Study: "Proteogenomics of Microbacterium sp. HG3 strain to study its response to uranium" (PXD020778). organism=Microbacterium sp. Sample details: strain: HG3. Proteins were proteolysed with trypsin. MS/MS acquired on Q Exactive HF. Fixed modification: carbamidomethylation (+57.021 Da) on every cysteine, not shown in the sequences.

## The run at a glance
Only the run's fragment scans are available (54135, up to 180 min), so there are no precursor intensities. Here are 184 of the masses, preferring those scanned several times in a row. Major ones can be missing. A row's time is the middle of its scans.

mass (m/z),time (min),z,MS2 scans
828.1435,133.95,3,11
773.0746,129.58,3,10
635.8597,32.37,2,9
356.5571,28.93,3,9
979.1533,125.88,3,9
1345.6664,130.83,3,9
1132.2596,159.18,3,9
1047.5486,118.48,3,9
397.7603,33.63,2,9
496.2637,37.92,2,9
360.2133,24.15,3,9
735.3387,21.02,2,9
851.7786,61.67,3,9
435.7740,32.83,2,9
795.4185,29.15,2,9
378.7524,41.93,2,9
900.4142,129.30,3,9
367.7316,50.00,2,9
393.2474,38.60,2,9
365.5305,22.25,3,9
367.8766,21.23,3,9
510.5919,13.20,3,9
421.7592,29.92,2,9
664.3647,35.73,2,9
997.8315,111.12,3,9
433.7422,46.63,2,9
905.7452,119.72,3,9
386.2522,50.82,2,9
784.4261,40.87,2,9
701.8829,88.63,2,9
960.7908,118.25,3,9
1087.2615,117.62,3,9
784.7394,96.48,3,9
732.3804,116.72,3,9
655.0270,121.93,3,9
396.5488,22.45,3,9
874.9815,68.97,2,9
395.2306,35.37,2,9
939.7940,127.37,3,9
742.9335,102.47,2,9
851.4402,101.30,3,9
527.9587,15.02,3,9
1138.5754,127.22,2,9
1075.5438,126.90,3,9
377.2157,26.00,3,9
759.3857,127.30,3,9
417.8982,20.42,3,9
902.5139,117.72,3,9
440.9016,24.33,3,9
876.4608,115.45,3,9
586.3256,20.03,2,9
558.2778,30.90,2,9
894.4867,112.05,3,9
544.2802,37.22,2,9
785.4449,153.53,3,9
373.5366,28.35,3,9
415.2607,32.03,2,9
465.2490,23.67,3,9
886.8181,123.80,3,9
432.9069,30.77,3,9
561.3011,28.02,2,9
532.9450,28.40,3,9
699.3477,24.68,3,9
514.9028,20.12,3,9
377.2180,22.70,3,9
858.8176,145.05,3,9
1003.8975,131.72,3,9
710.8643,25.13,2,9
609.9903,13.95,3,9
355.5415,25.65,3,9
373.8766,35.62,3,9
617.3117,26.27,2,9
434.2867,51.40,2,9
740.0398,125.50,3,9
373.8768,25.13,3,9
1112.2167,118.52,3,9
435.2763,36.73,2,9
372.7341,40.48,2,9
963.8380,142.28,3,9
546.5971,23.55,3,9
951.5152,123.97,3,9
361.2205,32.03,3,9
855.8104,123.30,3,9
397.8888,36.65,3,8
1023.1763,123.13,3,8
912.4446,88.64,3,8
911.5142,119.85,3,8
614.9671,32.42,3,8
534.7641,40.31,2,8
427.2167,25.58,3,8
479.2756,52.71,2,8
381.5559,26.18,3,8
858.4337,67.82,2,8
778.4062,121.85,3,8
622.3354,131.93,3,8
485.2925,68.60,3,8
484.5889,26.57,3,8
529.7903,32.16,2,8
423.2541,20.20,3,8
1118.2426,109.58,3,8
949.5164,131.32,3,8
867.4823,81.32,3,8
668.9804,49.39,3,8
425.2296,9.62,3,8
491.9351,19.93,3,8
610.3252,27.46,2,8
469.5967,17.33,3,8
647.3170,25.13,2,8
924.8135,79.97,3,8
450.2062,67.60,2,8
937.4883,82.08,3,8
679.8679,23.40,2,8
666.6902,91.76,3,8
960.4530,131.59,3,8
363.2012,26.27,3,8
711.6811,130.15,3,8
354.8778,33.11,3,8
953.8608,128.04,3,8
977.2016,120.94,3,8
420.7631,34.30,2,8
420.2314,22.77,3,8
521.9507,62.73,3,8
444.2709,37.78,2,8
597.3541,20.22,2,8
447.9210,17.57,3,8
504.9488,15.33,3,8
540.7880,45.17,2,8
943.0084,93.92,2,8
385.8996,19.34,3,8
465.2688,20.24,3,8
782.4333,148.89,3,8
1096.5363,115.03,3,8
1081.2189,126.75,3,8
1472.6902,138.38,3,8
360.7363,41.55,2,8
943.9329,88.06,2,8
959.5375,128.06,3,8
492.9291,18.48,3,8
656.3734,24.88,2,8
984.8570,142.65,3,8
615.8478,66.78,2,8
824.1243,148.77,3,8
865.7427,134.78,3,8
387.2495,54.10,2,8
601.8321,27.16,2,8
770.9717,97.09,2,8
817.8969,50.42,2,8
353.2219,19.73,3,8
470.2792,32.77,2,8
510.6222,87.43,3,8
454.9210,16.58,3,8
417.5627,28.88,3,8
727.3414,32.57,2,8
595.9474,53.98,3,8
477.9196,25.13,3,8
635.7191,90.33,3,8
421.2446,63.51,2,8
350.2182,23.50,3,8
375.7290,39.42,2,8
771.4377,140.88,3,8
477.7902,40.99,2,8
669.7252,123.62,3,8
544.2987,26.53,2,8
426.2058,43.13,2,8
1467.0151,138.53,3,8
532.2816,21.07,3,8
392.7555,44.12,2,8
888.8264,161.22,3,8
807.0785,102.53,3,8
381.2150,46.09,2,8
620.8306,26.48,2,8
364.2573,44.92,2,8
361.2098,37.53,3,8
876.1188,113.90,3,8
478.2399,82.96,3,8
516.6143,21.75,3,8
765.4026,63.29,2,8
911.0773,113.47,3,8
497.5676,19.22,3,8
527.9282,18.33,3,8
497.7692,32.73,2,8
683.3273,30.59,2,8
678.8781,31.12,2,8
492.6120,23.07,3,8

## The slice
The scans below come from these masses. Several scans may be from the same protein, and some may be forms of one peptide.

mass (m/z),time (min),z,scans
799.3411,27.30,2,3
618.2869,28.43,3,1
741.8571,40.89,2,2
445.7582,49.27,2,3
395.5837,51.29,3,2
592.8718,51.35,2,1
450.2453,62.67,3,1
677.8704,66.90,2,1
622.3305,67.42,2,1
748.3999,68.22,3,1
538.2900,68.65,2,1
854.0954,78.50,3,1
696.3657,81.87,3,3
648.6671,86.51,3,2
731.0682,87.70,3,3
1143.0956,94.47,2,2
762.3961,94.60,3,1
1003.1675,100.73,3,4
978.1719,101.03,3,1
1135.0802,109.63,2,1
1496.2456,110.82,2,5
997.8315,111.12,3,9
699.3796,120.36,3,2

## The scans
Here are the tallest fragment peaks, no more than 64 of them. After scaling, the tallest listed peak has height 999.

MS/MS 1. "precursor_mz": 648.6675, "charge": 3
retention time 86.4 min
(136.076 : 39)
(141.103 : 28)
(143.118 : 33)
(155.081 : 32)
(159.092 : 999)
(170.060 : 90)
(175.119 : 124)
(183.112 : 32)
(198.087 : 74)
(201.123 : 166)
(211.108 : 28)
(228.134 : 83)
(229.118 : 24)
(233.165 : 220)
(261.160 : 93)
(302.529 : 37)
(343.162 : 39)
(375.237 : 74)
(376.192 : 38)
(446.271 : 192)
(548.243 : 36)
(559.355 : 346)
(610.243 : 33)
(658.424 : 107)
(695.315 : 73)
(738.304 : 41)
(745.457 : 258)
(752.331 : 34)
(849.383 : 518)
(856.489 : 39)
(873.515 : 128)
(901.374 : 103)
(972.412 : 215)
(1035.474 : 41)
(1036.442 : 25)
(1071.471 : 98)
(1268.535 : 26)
Assignments: y1+ +R 175.119, y3+ +SL 375.237, y4+ +A 446.271, y5+ +L 559.355, y6+ +V 658.424, y7+ +S 745.457, y8+ +Q 873.515, b2+ +DL 229.118, b5+ +DEH 610.243, b6+ +Q 738.304, b7+ +Y 901.374, b8+ +A 972.412, b9+ +V 1071.471, y8-NH3+ 856.489, b2-H2O+ 211.108, a2+ 201.123, int. VQ 228.134, Y immonium 136.076
Peptide: DLDEHQYAVQSVLASLR
Match confidence: 0.99
Alternatives: none found
Probably co-isolated: FLWPGFGDNSR, 2+, precursor 648.31. Ions: b2+ 261.160, y3+ 376.192, y5+ 548.243, y6+ 695.315, y7+ 752.331, y8+ 849.383

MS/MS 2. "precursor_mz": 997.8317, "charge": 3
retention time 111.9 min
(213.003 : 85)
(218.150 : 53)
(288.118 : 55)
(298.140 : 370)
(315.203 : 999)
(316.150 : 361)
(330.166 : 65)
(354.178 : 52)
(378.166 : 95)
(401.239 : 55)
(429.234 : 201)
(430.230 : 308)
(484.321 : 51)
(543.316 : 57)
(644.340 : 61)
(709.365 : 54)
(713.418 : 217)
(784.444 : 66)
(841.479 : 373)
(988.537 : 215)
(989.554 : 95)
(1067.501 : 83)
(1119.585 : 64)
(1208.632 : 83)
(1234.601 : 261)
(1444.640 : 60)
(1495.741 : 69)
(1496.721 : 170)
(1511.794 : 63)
Assignments: y2+ +AK 218.150, y3+ +P 315.203, y4+ +D 430.230, y5+ +I 543.316, y7+ +GI 713.418, y8+ +A 784.444, y9+ +G 841.479, y10+ +F 988.537, y11+ +M 1119.585, y12+ +D 1234.601, y14+ +YV 1496.721, b3+ +VSE 316.150, b4+ +L 429.234, b13+ 1208.632, b16+ +TGE 1495.741, b3-H2O+ 298.140, a4+ 401.239, int. TGE 288.118, int. SEL 330.166, int. PAGQ 354.178, int. YVD 378.166
Peptide: VSELPAGQGLNAATGEYVDMFGAGIIDPAK
Match confidence: 0.90
Alternatives: none found

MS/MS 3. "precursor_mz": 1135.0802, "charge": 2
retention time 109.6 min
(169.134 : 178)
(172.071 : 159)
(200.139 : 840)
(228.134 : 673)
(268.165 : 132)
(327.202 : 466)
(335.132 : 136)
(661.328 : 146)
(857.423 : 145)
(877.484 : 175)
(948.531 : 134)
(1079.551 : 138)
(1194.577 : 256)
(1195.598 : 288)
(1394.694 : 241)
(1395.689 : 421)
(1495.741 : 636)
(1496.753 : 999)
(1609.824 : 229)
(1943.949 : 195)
Assignments: y8+ 877.484, y9+ +A 948.531, y10+ +M 1079.551, y11+ +D 1194.577, y13+ +SL 1394.694, y14+ +T 1495.741, b2+ +NL 228.134, b3+ +V 327.202, b6+ +GNY 661.328, a2+ 200.139, int. GN 172.071, int. GNY 335.132, y14+ isotope 1496.753
Peptide: NLVGNYITSLDMAGCSVTLLK
Match confidence: 0.90
Alternatives: none found

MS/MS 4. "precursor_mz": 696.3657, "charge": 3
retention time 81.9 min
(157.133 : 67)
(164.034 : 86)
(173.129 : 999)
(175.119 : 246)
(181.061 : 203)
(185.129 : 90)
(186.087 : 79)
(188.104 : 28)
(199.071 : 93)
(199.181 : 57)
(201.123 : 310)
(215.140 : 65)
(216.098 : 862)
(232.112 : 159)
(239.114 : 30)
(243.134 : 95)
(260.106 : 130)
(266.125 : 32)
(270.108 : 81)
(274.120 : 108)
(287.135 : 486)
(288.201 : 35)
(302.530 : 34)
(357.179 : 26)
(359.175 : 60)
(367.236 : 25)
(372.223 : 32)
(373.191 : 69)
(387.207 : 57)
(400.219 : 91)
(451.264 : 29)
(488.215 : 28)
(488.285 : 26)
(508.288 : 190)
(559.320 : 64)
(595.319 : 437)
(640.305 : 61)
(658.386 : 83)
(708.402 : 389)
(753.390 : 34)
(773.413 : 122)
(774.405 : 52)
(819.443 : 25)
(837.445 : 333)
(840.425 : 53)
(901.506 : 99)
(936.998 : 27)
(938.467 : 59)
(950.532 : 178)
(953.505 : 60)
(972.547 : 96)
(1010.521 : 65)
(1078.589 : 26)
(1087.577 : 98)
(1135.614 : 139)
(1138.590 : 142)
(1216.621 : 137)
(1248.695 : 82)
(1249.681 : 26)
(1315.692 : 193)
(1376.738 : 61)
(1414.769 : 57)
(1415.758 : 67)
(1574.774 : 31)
Assignments: y1+ +R 175.119, y4+ +AIE 488.285, y5+ +A 559.320, y6+ +V 658.386, y7+ +D 773.413, y7++ 387.207, y8+ +K 901.506, y8++ 451.264, y9+ +A 972.547, y10+ +D 1087.577, y11+ +E 1216.621, y12+ +V 1315.692, y13+ +V 1414.769, y14+ +C 1574.774, b2+ +SQ 216.098, b3+ +A 287.135, b4+ +L 400.219, b2-NH3+ 199.071, b3-NH3+ 270.108, a2+ 188.104, a4+ 372.223, int. DVAA 357.179, int. CVV 359.175, int. ICV 373.191, int. CVVE 488.215
Peptide: SQALICVVEDAKDVAAIER
Match confidence: 0.99
Alternatives: none found

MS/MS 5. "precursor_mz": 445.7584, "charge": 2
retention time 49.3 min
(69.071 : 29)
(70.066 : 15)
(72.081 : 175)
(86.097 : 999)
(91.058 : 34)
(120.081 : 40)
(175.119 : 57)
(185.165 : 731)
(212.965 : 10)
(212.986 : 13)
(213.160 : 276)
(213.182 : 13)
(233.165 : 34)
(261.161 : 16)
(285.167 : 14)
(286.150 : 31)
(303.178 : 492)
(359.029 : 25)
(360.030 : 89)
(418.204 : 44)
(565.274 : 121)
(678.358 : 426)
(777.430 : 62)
Assignments: y1+ +R 175.119, y2+ +Q 303.178, y3+ +D 418.204, y4+ +F 565.274, y5+ +L 678.358, y6+ +V 777.430, b2+ +IV 213.160, y2-H2O+ 285.167, y2-NH3+ 286.150, a2+ 185.165, int. LF-CO 233.165, int. LF 261.161, V immonium 72.081, L/I immonium 86.097, F immonium 120.081
Peptide: IVLFDQR
Match confidence: 0.99
Alternatives: none found

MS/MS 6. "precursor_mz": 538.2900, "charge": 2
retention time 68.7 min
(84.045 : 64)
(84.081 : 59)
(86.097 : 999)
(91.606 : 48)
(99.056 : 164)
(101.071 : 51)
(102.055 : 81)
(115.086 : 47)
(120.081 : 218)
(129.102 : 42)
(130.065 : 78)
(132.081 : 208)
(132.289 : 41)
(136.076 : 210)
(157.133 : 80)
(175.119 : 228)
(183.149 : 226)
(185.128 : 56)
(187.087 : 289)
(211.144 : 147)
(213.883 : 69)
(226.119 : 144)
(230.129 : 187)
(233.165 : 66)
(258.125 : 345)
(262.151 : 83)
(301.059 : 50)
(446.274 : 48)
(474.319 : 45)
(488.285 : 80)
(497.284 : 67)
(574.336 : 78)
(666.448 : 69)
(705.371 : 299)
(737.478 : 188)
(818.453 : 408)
Assignments: y1+ +R 175.119, y2+ +S 262.151, y4+ +IA 446.274, y5+ +Q 574.336, y6+ +M 705.371, y7+ +L 818.453, b2+ +AW 258.125, a2+ 230.129, int. IA-CO 157.133, int. IA 185.128, Q-NH3 immonium 84.045, L/I immonium 86.097, Q immonium 101.071
Peptide: AWLMQIASR
Match confidence: 0.99
Alternatives: none found

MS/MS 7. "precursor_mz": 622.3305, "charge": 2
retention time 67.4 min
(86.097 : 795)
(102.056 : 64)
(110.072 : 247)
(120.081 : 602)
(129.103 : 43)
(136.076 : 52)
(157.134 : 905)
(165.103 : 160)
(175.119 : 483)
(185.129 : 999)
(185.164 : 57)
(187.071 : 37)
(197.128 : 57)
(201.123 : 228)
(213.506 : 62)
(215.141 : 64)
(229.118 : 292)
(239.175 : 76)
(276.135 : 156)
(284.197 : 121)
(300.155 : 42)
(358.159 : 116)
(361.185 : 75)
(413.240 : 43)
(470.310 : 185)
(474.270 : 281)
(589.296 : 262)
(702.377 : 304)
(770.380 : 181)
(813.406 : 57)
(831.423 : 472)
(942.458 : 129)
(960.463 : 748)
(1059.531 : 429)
Assignments: y1+ +R 175.119, y3+ +AD 361.185, y4+ +L 474.270, y5+ +D 589.296, y6+ +L 702.377, y7+ +E 831.423, y8+ +E 960.463, y9+ +V 1059.531, b2+ +AL 185.129, b3+ +V 284.197, b4+ +E 413.240, y7-H2O+ 813.406, y8-H2O+ 942.458, a2+ 157.134, int. AD 187.071, int. VE-CO 201.123, int. VE 229.118, int. DLA 300.155, int. VEE 358.159, L/I immonium 86.097, E immonium 102.056
Peptide: ALVEELDLADR
Match confidence: 0.99
Alternatives: none found

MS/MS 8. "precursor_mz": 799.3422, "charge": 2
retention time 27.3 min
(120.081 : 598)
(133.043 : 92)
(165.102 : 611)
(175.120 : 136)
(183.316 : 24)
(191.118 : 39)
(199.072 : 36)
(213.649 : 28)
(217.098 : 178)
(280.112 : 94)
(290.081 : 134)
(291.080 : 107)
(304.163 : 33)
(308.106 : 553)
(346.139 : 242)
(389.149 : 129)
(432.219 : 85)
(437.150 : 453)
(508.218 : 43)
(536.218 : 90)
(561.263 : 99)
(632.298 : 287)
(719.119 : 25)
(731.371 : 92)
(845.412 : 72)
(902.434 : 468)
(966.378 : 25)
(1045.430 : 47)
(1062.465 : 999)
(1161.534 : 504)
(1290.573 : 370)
Assignments: y1+ +R 175.120, y2+ +E 304.163, y3+ +Q 432.219, y4+ +E 561.263, y5+ +A 632.298, y6+ +V 731.371, y7+ +N 845.412, y8+ +G 902.434, y9+ +C 1062.465, y10+ +V 1161.534, y11+ +E 1290.573, b2+ +FC 308.106, b3+ +E 437.150, b4+ +V 536.218, b8+ 966.378, y9-NH3+ 1045.430, a2+ 280.112, int. CE 290.081, int. CEV 389.149, F immonium 120.081, C(cam) immonium 133.043
Peptide: FCEVCGNVAEQER
Match confidence: 0.99
Alternatives: none found

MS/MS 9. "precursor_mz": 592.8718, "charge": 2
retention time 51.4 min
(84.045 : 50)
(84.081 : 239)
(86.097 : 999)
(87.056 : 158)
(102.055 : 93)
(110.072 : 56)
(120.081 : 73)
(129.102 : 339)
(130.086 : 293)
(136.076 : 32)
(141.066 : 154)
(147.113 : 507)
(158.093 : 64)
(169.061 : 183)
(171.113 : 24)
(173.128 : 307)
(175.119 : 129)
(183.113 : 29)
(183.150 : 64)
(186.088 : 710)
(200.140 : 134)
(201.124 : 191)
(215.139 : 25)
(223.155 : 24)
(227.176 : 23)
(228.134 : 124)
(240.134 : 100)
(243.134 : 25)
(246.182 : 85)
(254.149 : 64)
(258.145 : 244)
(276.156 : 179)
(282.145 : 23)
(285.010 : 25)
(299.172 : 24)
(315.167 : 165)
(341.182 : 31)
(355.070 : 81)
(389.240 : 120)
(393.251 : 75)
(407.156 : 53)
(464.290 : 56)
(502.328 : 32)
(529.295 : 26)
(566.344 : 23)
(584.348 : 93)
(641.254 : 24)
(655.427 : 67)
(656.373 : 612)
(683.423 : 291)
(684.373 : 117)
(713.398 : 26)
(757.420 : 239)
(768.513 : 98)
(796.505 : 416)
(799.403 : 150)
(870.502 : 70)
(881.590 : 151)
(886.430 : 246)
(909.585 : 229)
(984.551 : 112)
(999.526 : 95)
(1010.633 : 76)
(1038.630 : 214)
Assignments: y1+ +K 147.113, y2+ +E 276.156, y3+ +L 389.240, y4+ +L 502.328, b6+ 584.348, b7+ +V 683.423, b8+ +L 796.505, b9+ +L 909.585, b10+ +E 1038.630, y1-H2O+ 129.102, y1-NH3+ 130.086, y2-H2O+ 258.145, y10-H2O+ 1010.633, b6-H2O+ 566.344, a7+ 655.427, a8+ 768.513, a9+ 881.590, E-H2O immonium 84.045, K-NH3 immonium 84.081, L/I immonium 86.097, E immonium 102.055
Peptide: RGVGLTVLLEK
Match confidence: 0.99
Alternatives: none found
Probably co-isolated: ANLSDGYAFVK, 2+, precursor 592.80. Ions: b2+ 186.088, y2+ 246.182, b3+ 299.172, y3+ 393.251, y4+ 464.290, y6+ 684.373, y7+ 799.403, y8+ 886.430

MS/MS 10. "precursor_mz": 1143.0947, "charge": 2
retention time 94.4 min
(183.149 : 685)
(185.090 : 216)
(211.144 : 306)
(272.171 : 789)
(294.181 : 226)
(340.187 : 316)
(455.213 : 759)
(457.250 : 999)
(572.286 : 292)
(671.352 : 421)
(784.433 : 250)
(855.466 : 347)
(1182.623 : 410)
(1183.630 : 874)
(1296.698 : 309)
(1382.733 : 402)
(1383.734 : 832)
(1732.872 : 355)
Assignments: y2+ +PR 272.171, y4+ +GQ 457.250, y5+ +D 572.286, y6+ +V 671.352, y7+ +L 784.433, y8+ +A 855.466, y11+ +NNV 1182.623, y13+ +SI 1382.733, b3-H2O+ 294.181, int. PL-CO 183.149, int. PL 211.144, int. PLE 340.187, int. PLED 455.213
Peptide: LTPLEDSFSINNVALVDGQPR
Match confidence: 0.90
Alternatives: none found

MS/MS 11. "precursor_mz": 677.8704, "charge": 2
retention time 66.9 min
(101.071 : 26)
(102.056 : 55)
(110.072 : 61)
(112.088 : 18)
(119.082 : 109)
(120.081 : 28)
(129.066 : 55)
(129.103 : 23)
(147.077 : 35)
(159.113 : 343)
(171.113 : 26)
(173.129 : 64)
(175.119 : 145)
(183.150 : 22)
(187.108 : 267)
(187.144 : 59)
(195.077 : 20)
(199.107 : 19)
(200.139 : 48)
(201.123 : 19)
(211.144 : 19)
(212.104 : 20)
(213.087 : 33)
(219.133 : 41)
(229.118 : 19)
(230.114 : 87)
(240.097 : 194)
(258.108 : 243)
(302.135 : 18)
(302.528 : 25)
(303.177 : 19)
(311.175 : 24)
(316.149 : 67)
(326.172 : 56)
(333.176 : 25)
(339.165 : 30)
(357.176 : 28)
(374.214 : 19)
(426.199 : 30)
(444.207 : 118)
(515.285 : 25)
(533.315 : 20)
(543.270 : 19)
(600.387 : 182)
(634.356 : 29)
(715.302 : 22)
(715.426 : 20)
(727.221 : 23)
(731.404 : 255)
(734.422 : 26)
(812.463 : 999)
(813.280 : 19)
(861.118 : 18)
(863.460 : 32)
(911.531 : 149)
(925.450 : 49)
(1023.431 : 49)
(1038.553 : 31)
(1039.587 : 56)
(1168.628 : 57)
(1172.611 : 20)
Assignments: y1+ +R 175.119, y3+ +GA 303.177, y4+ +A 374.214, y6+ +LL 600.387, y8+ +PD 812.463, y9+ +V 911.531, y10+ +Q 1039.587, y11+ +E 1168.628, y12++ +V 634.356, b2+ +SV 187.108, b3+ +E 316.149, b4+ +Q 444.207, b5+ +V 543.270, b4-H2O+ 426.199, a2+ 159.113, a5+ 515.285, int. AG 129.066, int. VE-CO 201.123, int. PD 213.087, int. VE 229.118, int. EQ-CO 230.114, int. EQ-H2O 240.097, int. EQ 258.108, int. PDL 326.172, int. VEQ-H2O 339.165, int. VEQ 357.176, Q immonium 101.071, E immonium 102.056, R-NH3 immonium 112.088
Peptide: SVEQVPDLLAGAR
Match confidence: 0.99
Alternatives: none found

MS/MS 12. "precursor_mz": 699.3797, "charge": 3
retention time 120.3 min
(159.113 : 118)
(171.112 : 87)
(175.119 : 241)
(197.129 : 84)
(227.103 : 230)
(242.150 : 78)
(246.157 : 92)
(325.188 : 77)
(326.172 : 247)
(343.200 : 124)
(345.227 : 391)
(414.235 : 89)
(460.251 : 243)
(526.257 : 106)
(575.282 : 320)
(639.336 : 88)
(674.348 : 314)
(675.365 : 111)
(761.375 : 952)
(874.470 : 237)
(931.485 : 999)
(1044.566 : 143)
Assignments: y1+ +R 175.119, y2+ +A 246.157, y3+ +V 345.227, y4+ +D 460.251, y5+ +D 575.282, y6+ +V 674.348, y7+ +S 761.375, y8+ +I 874.470, y9+ +G 931.485, y10+ +L 1044.566, b3+ +AGL 242.150, b4+ +T 343.200, b5+ +A 414.235, b4-H2O+ 325.188, int. GL 171.112, int. PE 227.103, int. PEV 326.172, int. PEVAEL 639.336
Peptide: AGLTAPEVAELLGISVDDVAR
Match confidence: 0.99
Alternatives: none found

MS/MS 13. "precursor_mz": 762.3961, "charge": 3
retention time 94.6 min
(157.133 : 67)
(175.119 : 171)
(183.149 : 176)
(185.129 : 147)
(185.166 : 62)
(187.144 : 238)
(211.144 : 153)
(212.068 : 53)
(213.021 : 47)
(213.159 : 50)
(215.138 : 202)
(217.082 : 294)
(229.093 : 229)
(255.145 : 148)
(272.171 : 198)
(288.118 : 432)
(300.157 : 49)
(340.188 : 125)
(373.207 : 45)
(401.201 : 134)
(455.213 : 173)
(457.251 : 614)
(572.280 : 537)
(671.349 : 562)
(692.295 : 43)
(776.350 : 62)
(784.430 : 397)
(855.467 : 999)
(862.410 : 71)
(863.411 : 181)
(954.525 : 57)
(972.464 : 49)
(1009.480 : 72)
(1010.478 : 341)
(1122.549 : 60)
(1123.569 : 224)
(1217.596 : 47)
The same neutral mass as scan 10, in a different charge state and at about the same time. Recurring here: that scan's y2+, y4+, y5+, y6+, y7+ and y8+.
Assignments: y1+ +R 175.119, y2+ +P 272.171, y4+ +GQ 457.251, y5+ +D 572.280, y6+ +V 671.349, y7+ +L 784.430, y8+ +A 855.467, y9+ +V 954.525, b2+ +LT 215.138, b11+ 1217.596, y2-NH3+ 255.145, b9-H2O+ 972.464, a2+ 187.144, int. AL-CO 157.133, int. PL-CO 183.149, int. AL 185.129, int. LV-CO 185.166, int. PL 211.144, int. LV 213.159, int. NN 229.093, int. PLE 340.188, int. PLED 455.213
Peptide: LTPLEDSFSINNVALVDGQPR
Match confidence: 0.99
Alternatives: none found
Probably co-isolated: TDAILFAVEEGMAR, 2+, precursor 761.88. Ions: b2+ 217.082, b3+ 288.118, b4+ 401.201, y8+ 862.410, y9+ 1009.480

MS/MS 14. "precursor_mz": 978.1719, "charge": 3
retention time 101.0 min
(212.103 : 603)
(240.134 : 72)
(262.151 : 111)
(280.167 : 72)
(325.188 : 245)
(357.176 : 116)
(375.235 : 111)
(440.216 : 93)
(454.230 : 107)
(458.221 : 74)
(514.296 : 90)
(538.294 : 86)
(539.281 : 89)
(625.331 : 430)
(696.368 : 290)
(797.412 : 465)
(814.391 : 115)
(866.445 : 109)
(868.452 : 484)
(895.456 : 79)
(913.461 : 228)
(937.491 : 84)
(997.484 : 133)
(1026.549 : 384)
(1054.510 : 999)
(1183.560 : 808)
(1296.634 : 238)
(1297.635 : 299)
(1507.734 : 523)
Assignments: y2+ +SR 262.151, y3+ +L 375.235, y4+ +Y 538.294, y5+ +S 625.331, y6+ +A 696.368, y7+ +T 797.412, y8+ +A 868.452, y9+ +E 997.484, y10+ +G 1054.510, y11+ +E 1183.560, y12+ +L 1296.634, y14+ +PN 1507.734, b4+ 357.176, b5+ +T 458.221, b8+ +VQE 814.391, b9+ +V 913.461, b10+ +I 1026.549, b5-H2O+ 440.216, b6-H2O+ 539.281, b9-H2O+ 895.456, int. NP 212.103, int. PNL 325.188, int. PNLE 454.230, y12+ isotope 1297.635
Peptide: LADGTVQEVILATNPNLEGEATASYLSR
Match confidence: 0.99
Alternatives: none found

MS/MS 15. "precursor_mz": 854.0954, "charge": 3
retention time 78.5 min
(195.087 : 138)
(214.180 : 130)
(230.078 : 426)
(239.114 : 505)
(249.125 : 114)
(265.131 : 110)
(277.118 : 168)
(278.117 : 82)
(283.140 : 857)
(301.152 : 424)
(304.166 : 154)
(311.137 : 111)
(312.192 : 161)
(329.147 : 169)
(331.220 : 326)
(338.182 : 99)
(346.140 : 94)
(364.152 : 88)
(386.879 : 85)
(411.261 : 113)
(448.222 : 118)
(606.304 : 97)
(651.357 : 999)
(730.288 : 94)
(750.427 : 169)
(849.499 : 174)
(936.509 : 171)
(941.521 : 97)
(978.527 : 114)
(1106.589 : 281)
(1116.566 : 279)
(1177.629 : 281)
Assignments: y2+ +ER 304.166, y5+ +PHL 651.357, y6+ +V 750.427, y7+ +V 849.499, y8+ +E 978.527, y9+ +Q 1106.589, y10+ +A 1177.629, y20++ 1116.566, b3+ +GDG 230.078, b4+ +V 329.147, b4-H2O+ 311.137, a4+ 301.152, int. GH 195.087, int. FE-CO 249.125, int. FE 277.118, int. FES-H2O 346.140, int. FES 364.152
Peptide: GDGVFESIGVIDGHAQEVVPHLER
Match confidence: 0.90
Alternatives: none found

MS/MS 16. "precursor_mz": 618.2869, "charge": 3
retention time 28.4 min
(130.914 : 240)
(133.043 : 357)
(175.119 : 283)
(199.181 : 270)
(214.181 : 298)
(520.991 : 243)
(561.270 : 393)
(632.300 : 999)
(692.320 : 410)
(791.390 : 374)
Relative to scan 8, the neutral mass is about 255.17 Da heavier. Shared peaks include that scan's y1+, y4+ and y5+. Shifted by that mass: that scan's b3+ to 692.320 (b5+ here), b4+ to 791.390 (b6+ here).
Assignments: y1+ +R 175.119, y4+ +EQE 561.270, y5+ +A 632.300, b5+ 692.320, b6+ +V 791.390, C(cam) immonium 133.043
Peptide: VRFCEVCGNVAEQER
Match confidence: 0.90
Alternatives: none found

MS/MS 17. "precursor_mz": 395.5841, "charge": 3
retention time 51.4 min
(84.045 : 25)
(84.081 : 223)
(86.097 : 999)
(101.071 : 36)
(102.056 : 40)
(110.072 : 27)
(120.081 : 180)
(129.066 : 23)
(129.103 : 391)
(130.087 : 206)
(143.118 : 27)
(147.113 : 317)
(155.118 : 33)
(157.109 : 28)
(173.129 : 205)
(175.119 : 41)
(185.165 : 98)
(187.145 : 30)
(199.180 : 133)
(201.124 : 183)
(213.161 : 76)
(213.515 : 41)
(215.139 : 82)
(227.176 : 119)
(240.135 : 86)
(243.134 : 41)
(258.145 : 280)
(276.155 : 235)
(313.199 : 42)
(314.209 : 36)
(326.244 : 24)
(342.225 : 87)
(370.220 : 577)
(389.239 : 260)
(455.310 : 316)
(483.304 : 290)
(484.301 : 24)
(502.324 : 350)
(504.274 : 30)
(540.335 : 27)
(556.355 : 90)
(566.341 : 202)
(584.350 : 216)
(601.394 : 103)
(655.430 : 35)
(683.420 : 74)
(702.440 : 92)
Same neutral mass as scan 9, at another charge and at about the same time. The peaks in common include scan 9's b6+, b7+, y1+, y2+, y3+ and y4+.
Assignments: y1+ +K 147.113, y2+ +E 276.155, y3+ +L 389.239, y4+ +L 502.324, y5+ +V 601.394, y6+ +T 702.440, b3+ +RGV 313.199, b4+ +G 370.220, b5+ +L 483.304, b6+ +T 584.350, b7+ +V 683.420, y1-H2O+ 129.103, y1-NH3+ 130.087, y2-H2O+ 258.145, b6-H2O+ 566.341, a4+ 342.225, a5+ 455.310, a6+ 556.355, int. TV-CO 173.129, int. VL-CO 185.165, int. LT-CO 187.145, int. LL-CO 199.180, int. TV 201.124, int. VL 213.161, int. LT 215.139, int. LL 227.176, int. LE 243.134, int. LTV 314.209, int. VLL 326.244, E-H2O immonium 84.045, K-NH3 immonium 84.081, L/I immonium 86.097, E immonium 102.056
Peptide: RGVGLTVLLEK
Match confidence: 0.99
Alternatives: none found

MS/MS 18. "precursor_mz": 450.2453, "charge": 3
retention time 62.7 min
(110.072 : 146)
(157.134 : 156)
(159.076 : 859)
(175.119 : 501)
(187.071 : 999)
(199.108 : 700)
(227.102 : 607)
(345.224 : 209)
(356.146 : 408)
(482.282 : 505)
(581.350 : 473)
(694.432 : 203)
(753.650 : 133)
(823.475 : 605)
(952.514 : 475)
Assignments: y1+ +R 175.119, y3+ +AV 345.224, y4+ +H 482.282, y5+ +V 581.350, y6+ +L 694.432, y7+ +E 823.475, y8+ +E 952.514, b2+ +DA 187.071, a2+ 159.076, int. PE-CO 199.108, int. PE 227.102, int. PEE 356.146, H immonium 110.072
Peptide: DALPEELVHAVR
Match confidence: 0.99
Alternatives: none found

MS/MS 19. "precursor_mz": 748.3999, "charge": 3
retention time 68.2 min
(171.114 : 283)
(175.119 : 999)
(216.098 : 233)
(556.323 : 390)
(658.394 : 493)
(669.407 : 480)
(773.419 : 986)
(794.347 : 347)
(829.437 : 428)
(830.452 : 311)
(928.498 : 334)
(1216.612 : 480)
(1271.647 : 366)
Against scan 4, this peptide measures about 156.10 Da heavier. Shared peaks include that scan's y1+, y6+, y7+ and y11+. Moved by the same mass: that scan's b4+ to 556.323 (b5+ here).
Assignments: y1+ +R 175.119, y6+ 658.394, y7+ +D 773.419, y11+ 1216.612, b5+ 556.323, b6+ +I 669.407, b7+ +C 829.437, b8+ +V 928.498, b11+ +VED 1271.647, int. VA 171.114, int. SQ 216.098
Peptide: RSQALICVVEDAKDVAAIER
Match confidence: 0.80
Alternatives: RNATLICVVEDAKDVAAIER, probability 0.10

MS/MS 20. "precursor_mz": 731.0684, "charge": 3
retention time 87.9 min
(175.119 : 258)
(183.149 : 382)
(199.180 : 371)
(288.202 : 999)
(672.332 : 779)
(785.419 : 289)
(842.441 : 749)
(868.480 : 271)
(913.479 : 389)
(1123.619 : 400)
Assignments: y1+ +R 175.119, y2+ +L 288.202, y6+ 672.332, y7+ +I 785.419, y8+ +G 842.441, y9+ +A 913.479, y11+ +PI 1123.619, b9+ 868.480
Peptide: GLYHVLGGAISPIAGIGPDDLR
Match confidence: 0.90
Alternatives: none found

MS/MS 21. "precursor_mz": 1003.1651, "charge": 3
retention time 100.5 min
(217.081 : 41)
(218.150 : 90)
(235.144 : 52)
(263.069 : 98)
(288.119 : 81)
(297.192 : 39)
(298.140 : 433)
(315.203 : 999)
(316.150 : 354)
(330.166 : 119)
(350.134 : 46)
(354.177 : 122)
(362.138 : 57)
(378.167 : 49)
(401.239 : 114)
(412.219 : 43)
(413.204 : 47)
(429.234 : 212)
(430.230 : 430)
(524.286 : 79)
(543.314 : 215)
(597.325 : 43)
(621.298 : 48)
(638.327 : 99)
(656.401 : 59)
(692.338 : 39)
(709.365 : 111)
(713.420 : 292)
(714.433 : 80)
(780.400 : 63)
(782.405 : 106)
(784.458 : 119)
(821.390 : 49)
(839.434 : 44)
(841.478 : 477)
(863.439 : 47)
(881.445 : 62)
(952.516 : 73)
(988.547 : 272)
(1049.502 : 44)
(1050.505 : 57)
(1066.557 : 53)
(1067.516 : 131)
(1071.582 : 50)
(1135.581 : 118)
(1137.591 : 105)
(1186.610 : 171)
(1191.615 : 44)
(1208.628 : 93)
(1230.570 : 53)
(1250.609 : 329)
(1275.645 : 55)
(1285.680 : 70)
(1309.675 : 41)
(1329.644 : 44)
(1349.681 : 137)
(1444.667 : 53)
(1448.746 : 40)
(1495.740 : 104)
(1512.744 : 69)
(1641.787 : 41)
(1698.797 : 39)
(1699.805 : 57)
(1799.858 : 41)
Relative to scan 2, this peptide measures about 16.00 Da heavier. Recurring here: that scan's y2+, y3+, y4+, y5+, y7+, y8+, y9+ and y10+. Moved by the same mass: scan 2's y11+ to 1135.581, y12+ to 1250.609, y14+ to 1512.744.
Assignments: y2+ +AK 218.150, y3+ +P 315.203, y4+ +D 430.230, y5+ +I 543.314, y6+ +I 656.401, y7+ +G 713.420, y8+ +A 784.458, y9+ +G 841.478, y10+ +F 988.547, y11+ +M[Oxidation] 1135.581, y12+ +D 1250.609, y13+ +V 1349.681, y14+ +Y 1512.744, y15+ +E 1641.787, y15++ 821.390, y16+ +G 1698.797, y17+ +T 1799.858, b3+ +VSE 316.150, b4+ +L 429.234, b6+ +PA 597.325, b8+ +GQ 782.405, b9+ +G 839.434, b10+ +L 952.516, b11+ +N 1066.557, b12+ +A 1137.591, b13+ +A 1208.628, b14+ +T 1309.675, b16+ +GE 1495.740, y3-H2O+ 297.192, y4-H2O+ 412.219, y4-NH3+ 413.204, y11-CH4SO+ 1071.582, y12-CH4SO+ 1186.610, y13-CH4SO+ 1285.680, y14-CH4SO+ 1448.746, b3-H2O+ 298.140, a4+ 401.239, int. SE 217.081, int. DM[Oxidation] 263.069, int. TGE 288.119, int. SEL 330.166, int. GEY 350.134, int. PAGQ 354.177, int. VDM[Oxidation] 362.138, int. YVD 378.167, int. PAGQGL 524.286, y16+ isotope 1699.805
Peptide: VSELPAGQGLNAATGEYVDM[Oxidation]FGAGIIDPAK
Match confidence: 0.99
Alternatives: none found

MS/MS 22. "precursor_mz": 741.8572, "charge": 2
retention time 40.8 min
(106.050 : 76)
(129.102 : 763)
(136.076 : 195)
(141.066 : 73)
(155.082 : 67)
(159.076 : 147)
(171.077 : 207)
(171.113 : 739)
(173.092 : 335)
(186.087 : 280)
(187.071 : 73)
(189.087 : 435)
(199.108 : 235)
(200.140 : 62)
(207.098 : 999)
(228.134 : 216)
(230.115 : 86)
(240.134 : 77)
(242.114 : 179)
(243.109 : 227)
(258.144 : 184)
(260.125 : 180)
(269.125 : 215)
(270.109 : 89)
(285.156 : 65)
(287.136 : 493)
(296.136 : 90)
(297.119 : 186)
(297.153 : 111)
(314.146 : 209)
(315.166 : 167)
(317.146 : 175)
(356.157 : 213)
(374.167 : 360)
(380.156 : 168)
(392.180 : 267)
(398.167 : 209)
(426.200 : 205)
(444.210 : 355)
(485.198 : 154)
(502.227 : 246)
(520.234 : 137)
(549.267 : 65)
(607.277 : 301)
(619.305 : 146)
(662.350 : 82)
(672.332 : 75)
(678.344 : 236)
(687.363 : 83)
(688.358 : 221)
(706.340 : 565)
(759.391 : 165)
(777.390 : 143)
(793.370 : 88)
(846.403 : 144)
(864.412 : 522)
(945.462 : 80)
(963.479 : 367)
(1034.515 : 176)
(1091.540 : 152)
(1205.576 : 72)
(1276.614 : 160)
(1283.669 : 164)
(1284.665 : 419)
Assignments: y1+ +S 106.050, y2+ +T 207.098, y5+ +GGA 392.180, y6+ +Q 520.234, y7+ +V 619.305, b2+ +DA 187.071, b3+ +K 315.166, b4+ +E 444.210, b5+ +Y 607.277, b6+ +V 706.340, b7+ +S 793.370, b8+ +A 864.412, b9+ +V 963.479, b10+ +Q 1091.540, b12+ +GG 1205.576, b13+ +A 1276.614, y2-H2O+ 189.087, y3-H2O+ 260.125, y4-H2O+ 317.146, y5-H2O+ 374.167, y6-H2O+ 502.227, y8-H2O+ 672.332, b3-H2O+ 297.153, b4-H2O+ 426.200, b8-H2O+ 846.403, b9-H2O+ 945.462, a2+ 159.076, a6+ 678.344, int. AT-H2O 155.082, int. AV 171.113, int. AT 173.092, int. QG 186.087, int. AK 200.140, int. VQ 228.134, int. GAT 230.115, int. KE-H2O 240.134, int. QGG 243.109, int. KE 258.144, int. VQG 285.156, int. GGAT 287.136, int. QGGA 314.146, Y immonium 136.076
Peptide: DAKEYVSAVQGGATS
Match confidence: 0.99
Alternatives: none found

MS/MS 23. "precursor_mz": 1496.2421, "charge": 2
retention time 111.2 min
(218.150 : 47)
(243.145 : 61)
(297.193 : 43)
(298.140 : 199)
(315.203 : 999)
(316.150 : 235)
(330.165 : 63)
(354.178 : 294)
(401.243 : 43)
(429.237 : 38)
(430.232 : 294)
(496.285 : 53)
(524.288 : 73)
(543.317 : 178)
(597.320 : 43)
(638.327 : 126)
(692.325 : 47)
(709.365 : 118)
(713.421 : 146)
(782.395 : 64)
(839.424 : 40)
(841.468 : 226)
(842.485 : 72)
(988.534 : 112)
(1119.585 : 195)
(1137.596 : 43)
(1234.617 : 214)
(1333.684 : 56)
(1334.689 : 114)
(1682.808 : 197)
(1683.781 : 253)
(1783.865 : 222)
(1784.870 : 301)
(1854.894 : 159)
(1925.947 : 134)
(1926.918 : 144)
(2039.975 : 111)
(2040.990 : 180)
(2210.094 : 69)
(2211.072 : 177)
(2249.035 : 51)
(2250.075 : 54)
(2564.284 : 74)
Same neutral mass as scan 2, in a different charge state. Shared peaks include scan 2's y3+, y4+, y5+, y7+, y9+, y10+, y11+ and y12+.
Assignments: y2+ +AK 218.150, y3+ +P 315.203, y4+ +D 430.232, y5+ +I 543.317, y7+ +GI 713.421, y9+ +GA 841.468, y10+ +F 988.534, y11+ +M 1119.585, y12+ +D 1234.617, y13+ +V 1333.684, y16+ +GEY 1682.808, y17+ +T 1783.865, y18+ +A 1854.894, y19+ +A 1925.947, y20+ +N 2039.975, y22+ +GL 2210.094, b3+ +VSE 316.150, b4+ +L 429.237, b6+ +PA 597.320, b8+ +GQ 782.395, b9+ +G 839.424, b12+ +LNA 1137.596, y3-H2O+ 297.193, b3-H2O+ 298.140, a4+ 401.243, int. SEL 330.165, int. PAGQ 354.178, y17+ isotope 1784.870, y20+ isotope 2040.990
Peptide: VSELPAGQGLNAATGEYVDMFGAGIIDPAK
Match confidence: 0.99
Alternatives: none found

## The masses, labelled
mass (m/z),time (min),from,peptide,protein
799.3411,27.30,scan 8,FCEVCGNVAEQER,recR
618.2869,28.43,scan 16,VRFCEVCGNVAEQER,recR
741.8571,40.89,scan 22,DAKEYVSAVQGGATS,-
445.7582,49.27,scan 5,IVLFDQR,-
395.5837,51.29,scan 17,RGVGLTVLLEK,dhaK
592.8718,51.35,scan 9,RGVGLTVLLEK,dhaK
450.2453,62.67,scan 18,DALPEELVHAVR,Response regulator transcription factor (A0ACD4BAR7)
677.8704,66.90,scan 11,SVEQVPDLLAGAR,-
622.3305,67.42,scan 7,ALVEELDLADR,FAD-dependent oxidoreductase (A0ACD4B4V6)
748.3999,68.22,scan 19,RSQALICVVEDAKDVAAIER (uncertain),"recR, if the peptide is right"
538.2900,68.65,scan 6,AWLMQIASR,-
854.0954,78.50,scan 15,GDGVFESIGVIDGHAQEVVPHLER,-
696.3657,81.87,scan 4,SQALICVVEDAKDVAAIER,recR
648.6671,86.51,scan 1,DLDEHQYAVQSVLASLR,isochorismate synthase (A0AAD3X336)
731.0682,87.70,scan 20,GLYHVLGGAISPIAGIGPDDLR,recR
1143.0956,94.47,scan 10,LTPLEDSFSINNVALVDGQPR,-
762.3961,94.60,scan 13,LTPLEDSFSINNVALVDGQPR,-
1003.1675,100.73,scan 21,VSELPAGQGLNAATGEYVDM[Oxidation]FGAGIIDPAK,-
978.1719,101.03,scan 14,LADGTVQEVILATNPNLEGEATASYLSR,recR
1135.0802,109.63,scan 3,NLVGNYITSLDMAGCSVTLLK,dhaK
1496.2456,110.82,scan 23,VSELPAGQGLNAATGEYVDMFGAGIIDPAK,-
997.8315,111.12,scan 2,VSELPAGQGLNAATGEYVDMFGAGIIDPAK,-
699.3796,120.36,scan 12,AGLTAPEVAELLGISVDDVAR,-

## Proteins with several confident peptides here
- Scans 3, 9 and 17: 2 peptides of phosphoenolpyruvate--glycerone phosphotransferase (dhaK, A0AAJ6AQX5, Microbacterium maritypicum). These scans cover residues 148-158 and 288-308 of its 330 residues.
- Scans 4, 8, 14, 16 and 20: 5 peptides of Recombination mediator RecR (recR, A0ACD4B3I4, Microbacterium maritypicum). These scans cover residues 53-67, 77-95, 101-122 and 130-157 of its 197 residues. Scan 19 may belong here too.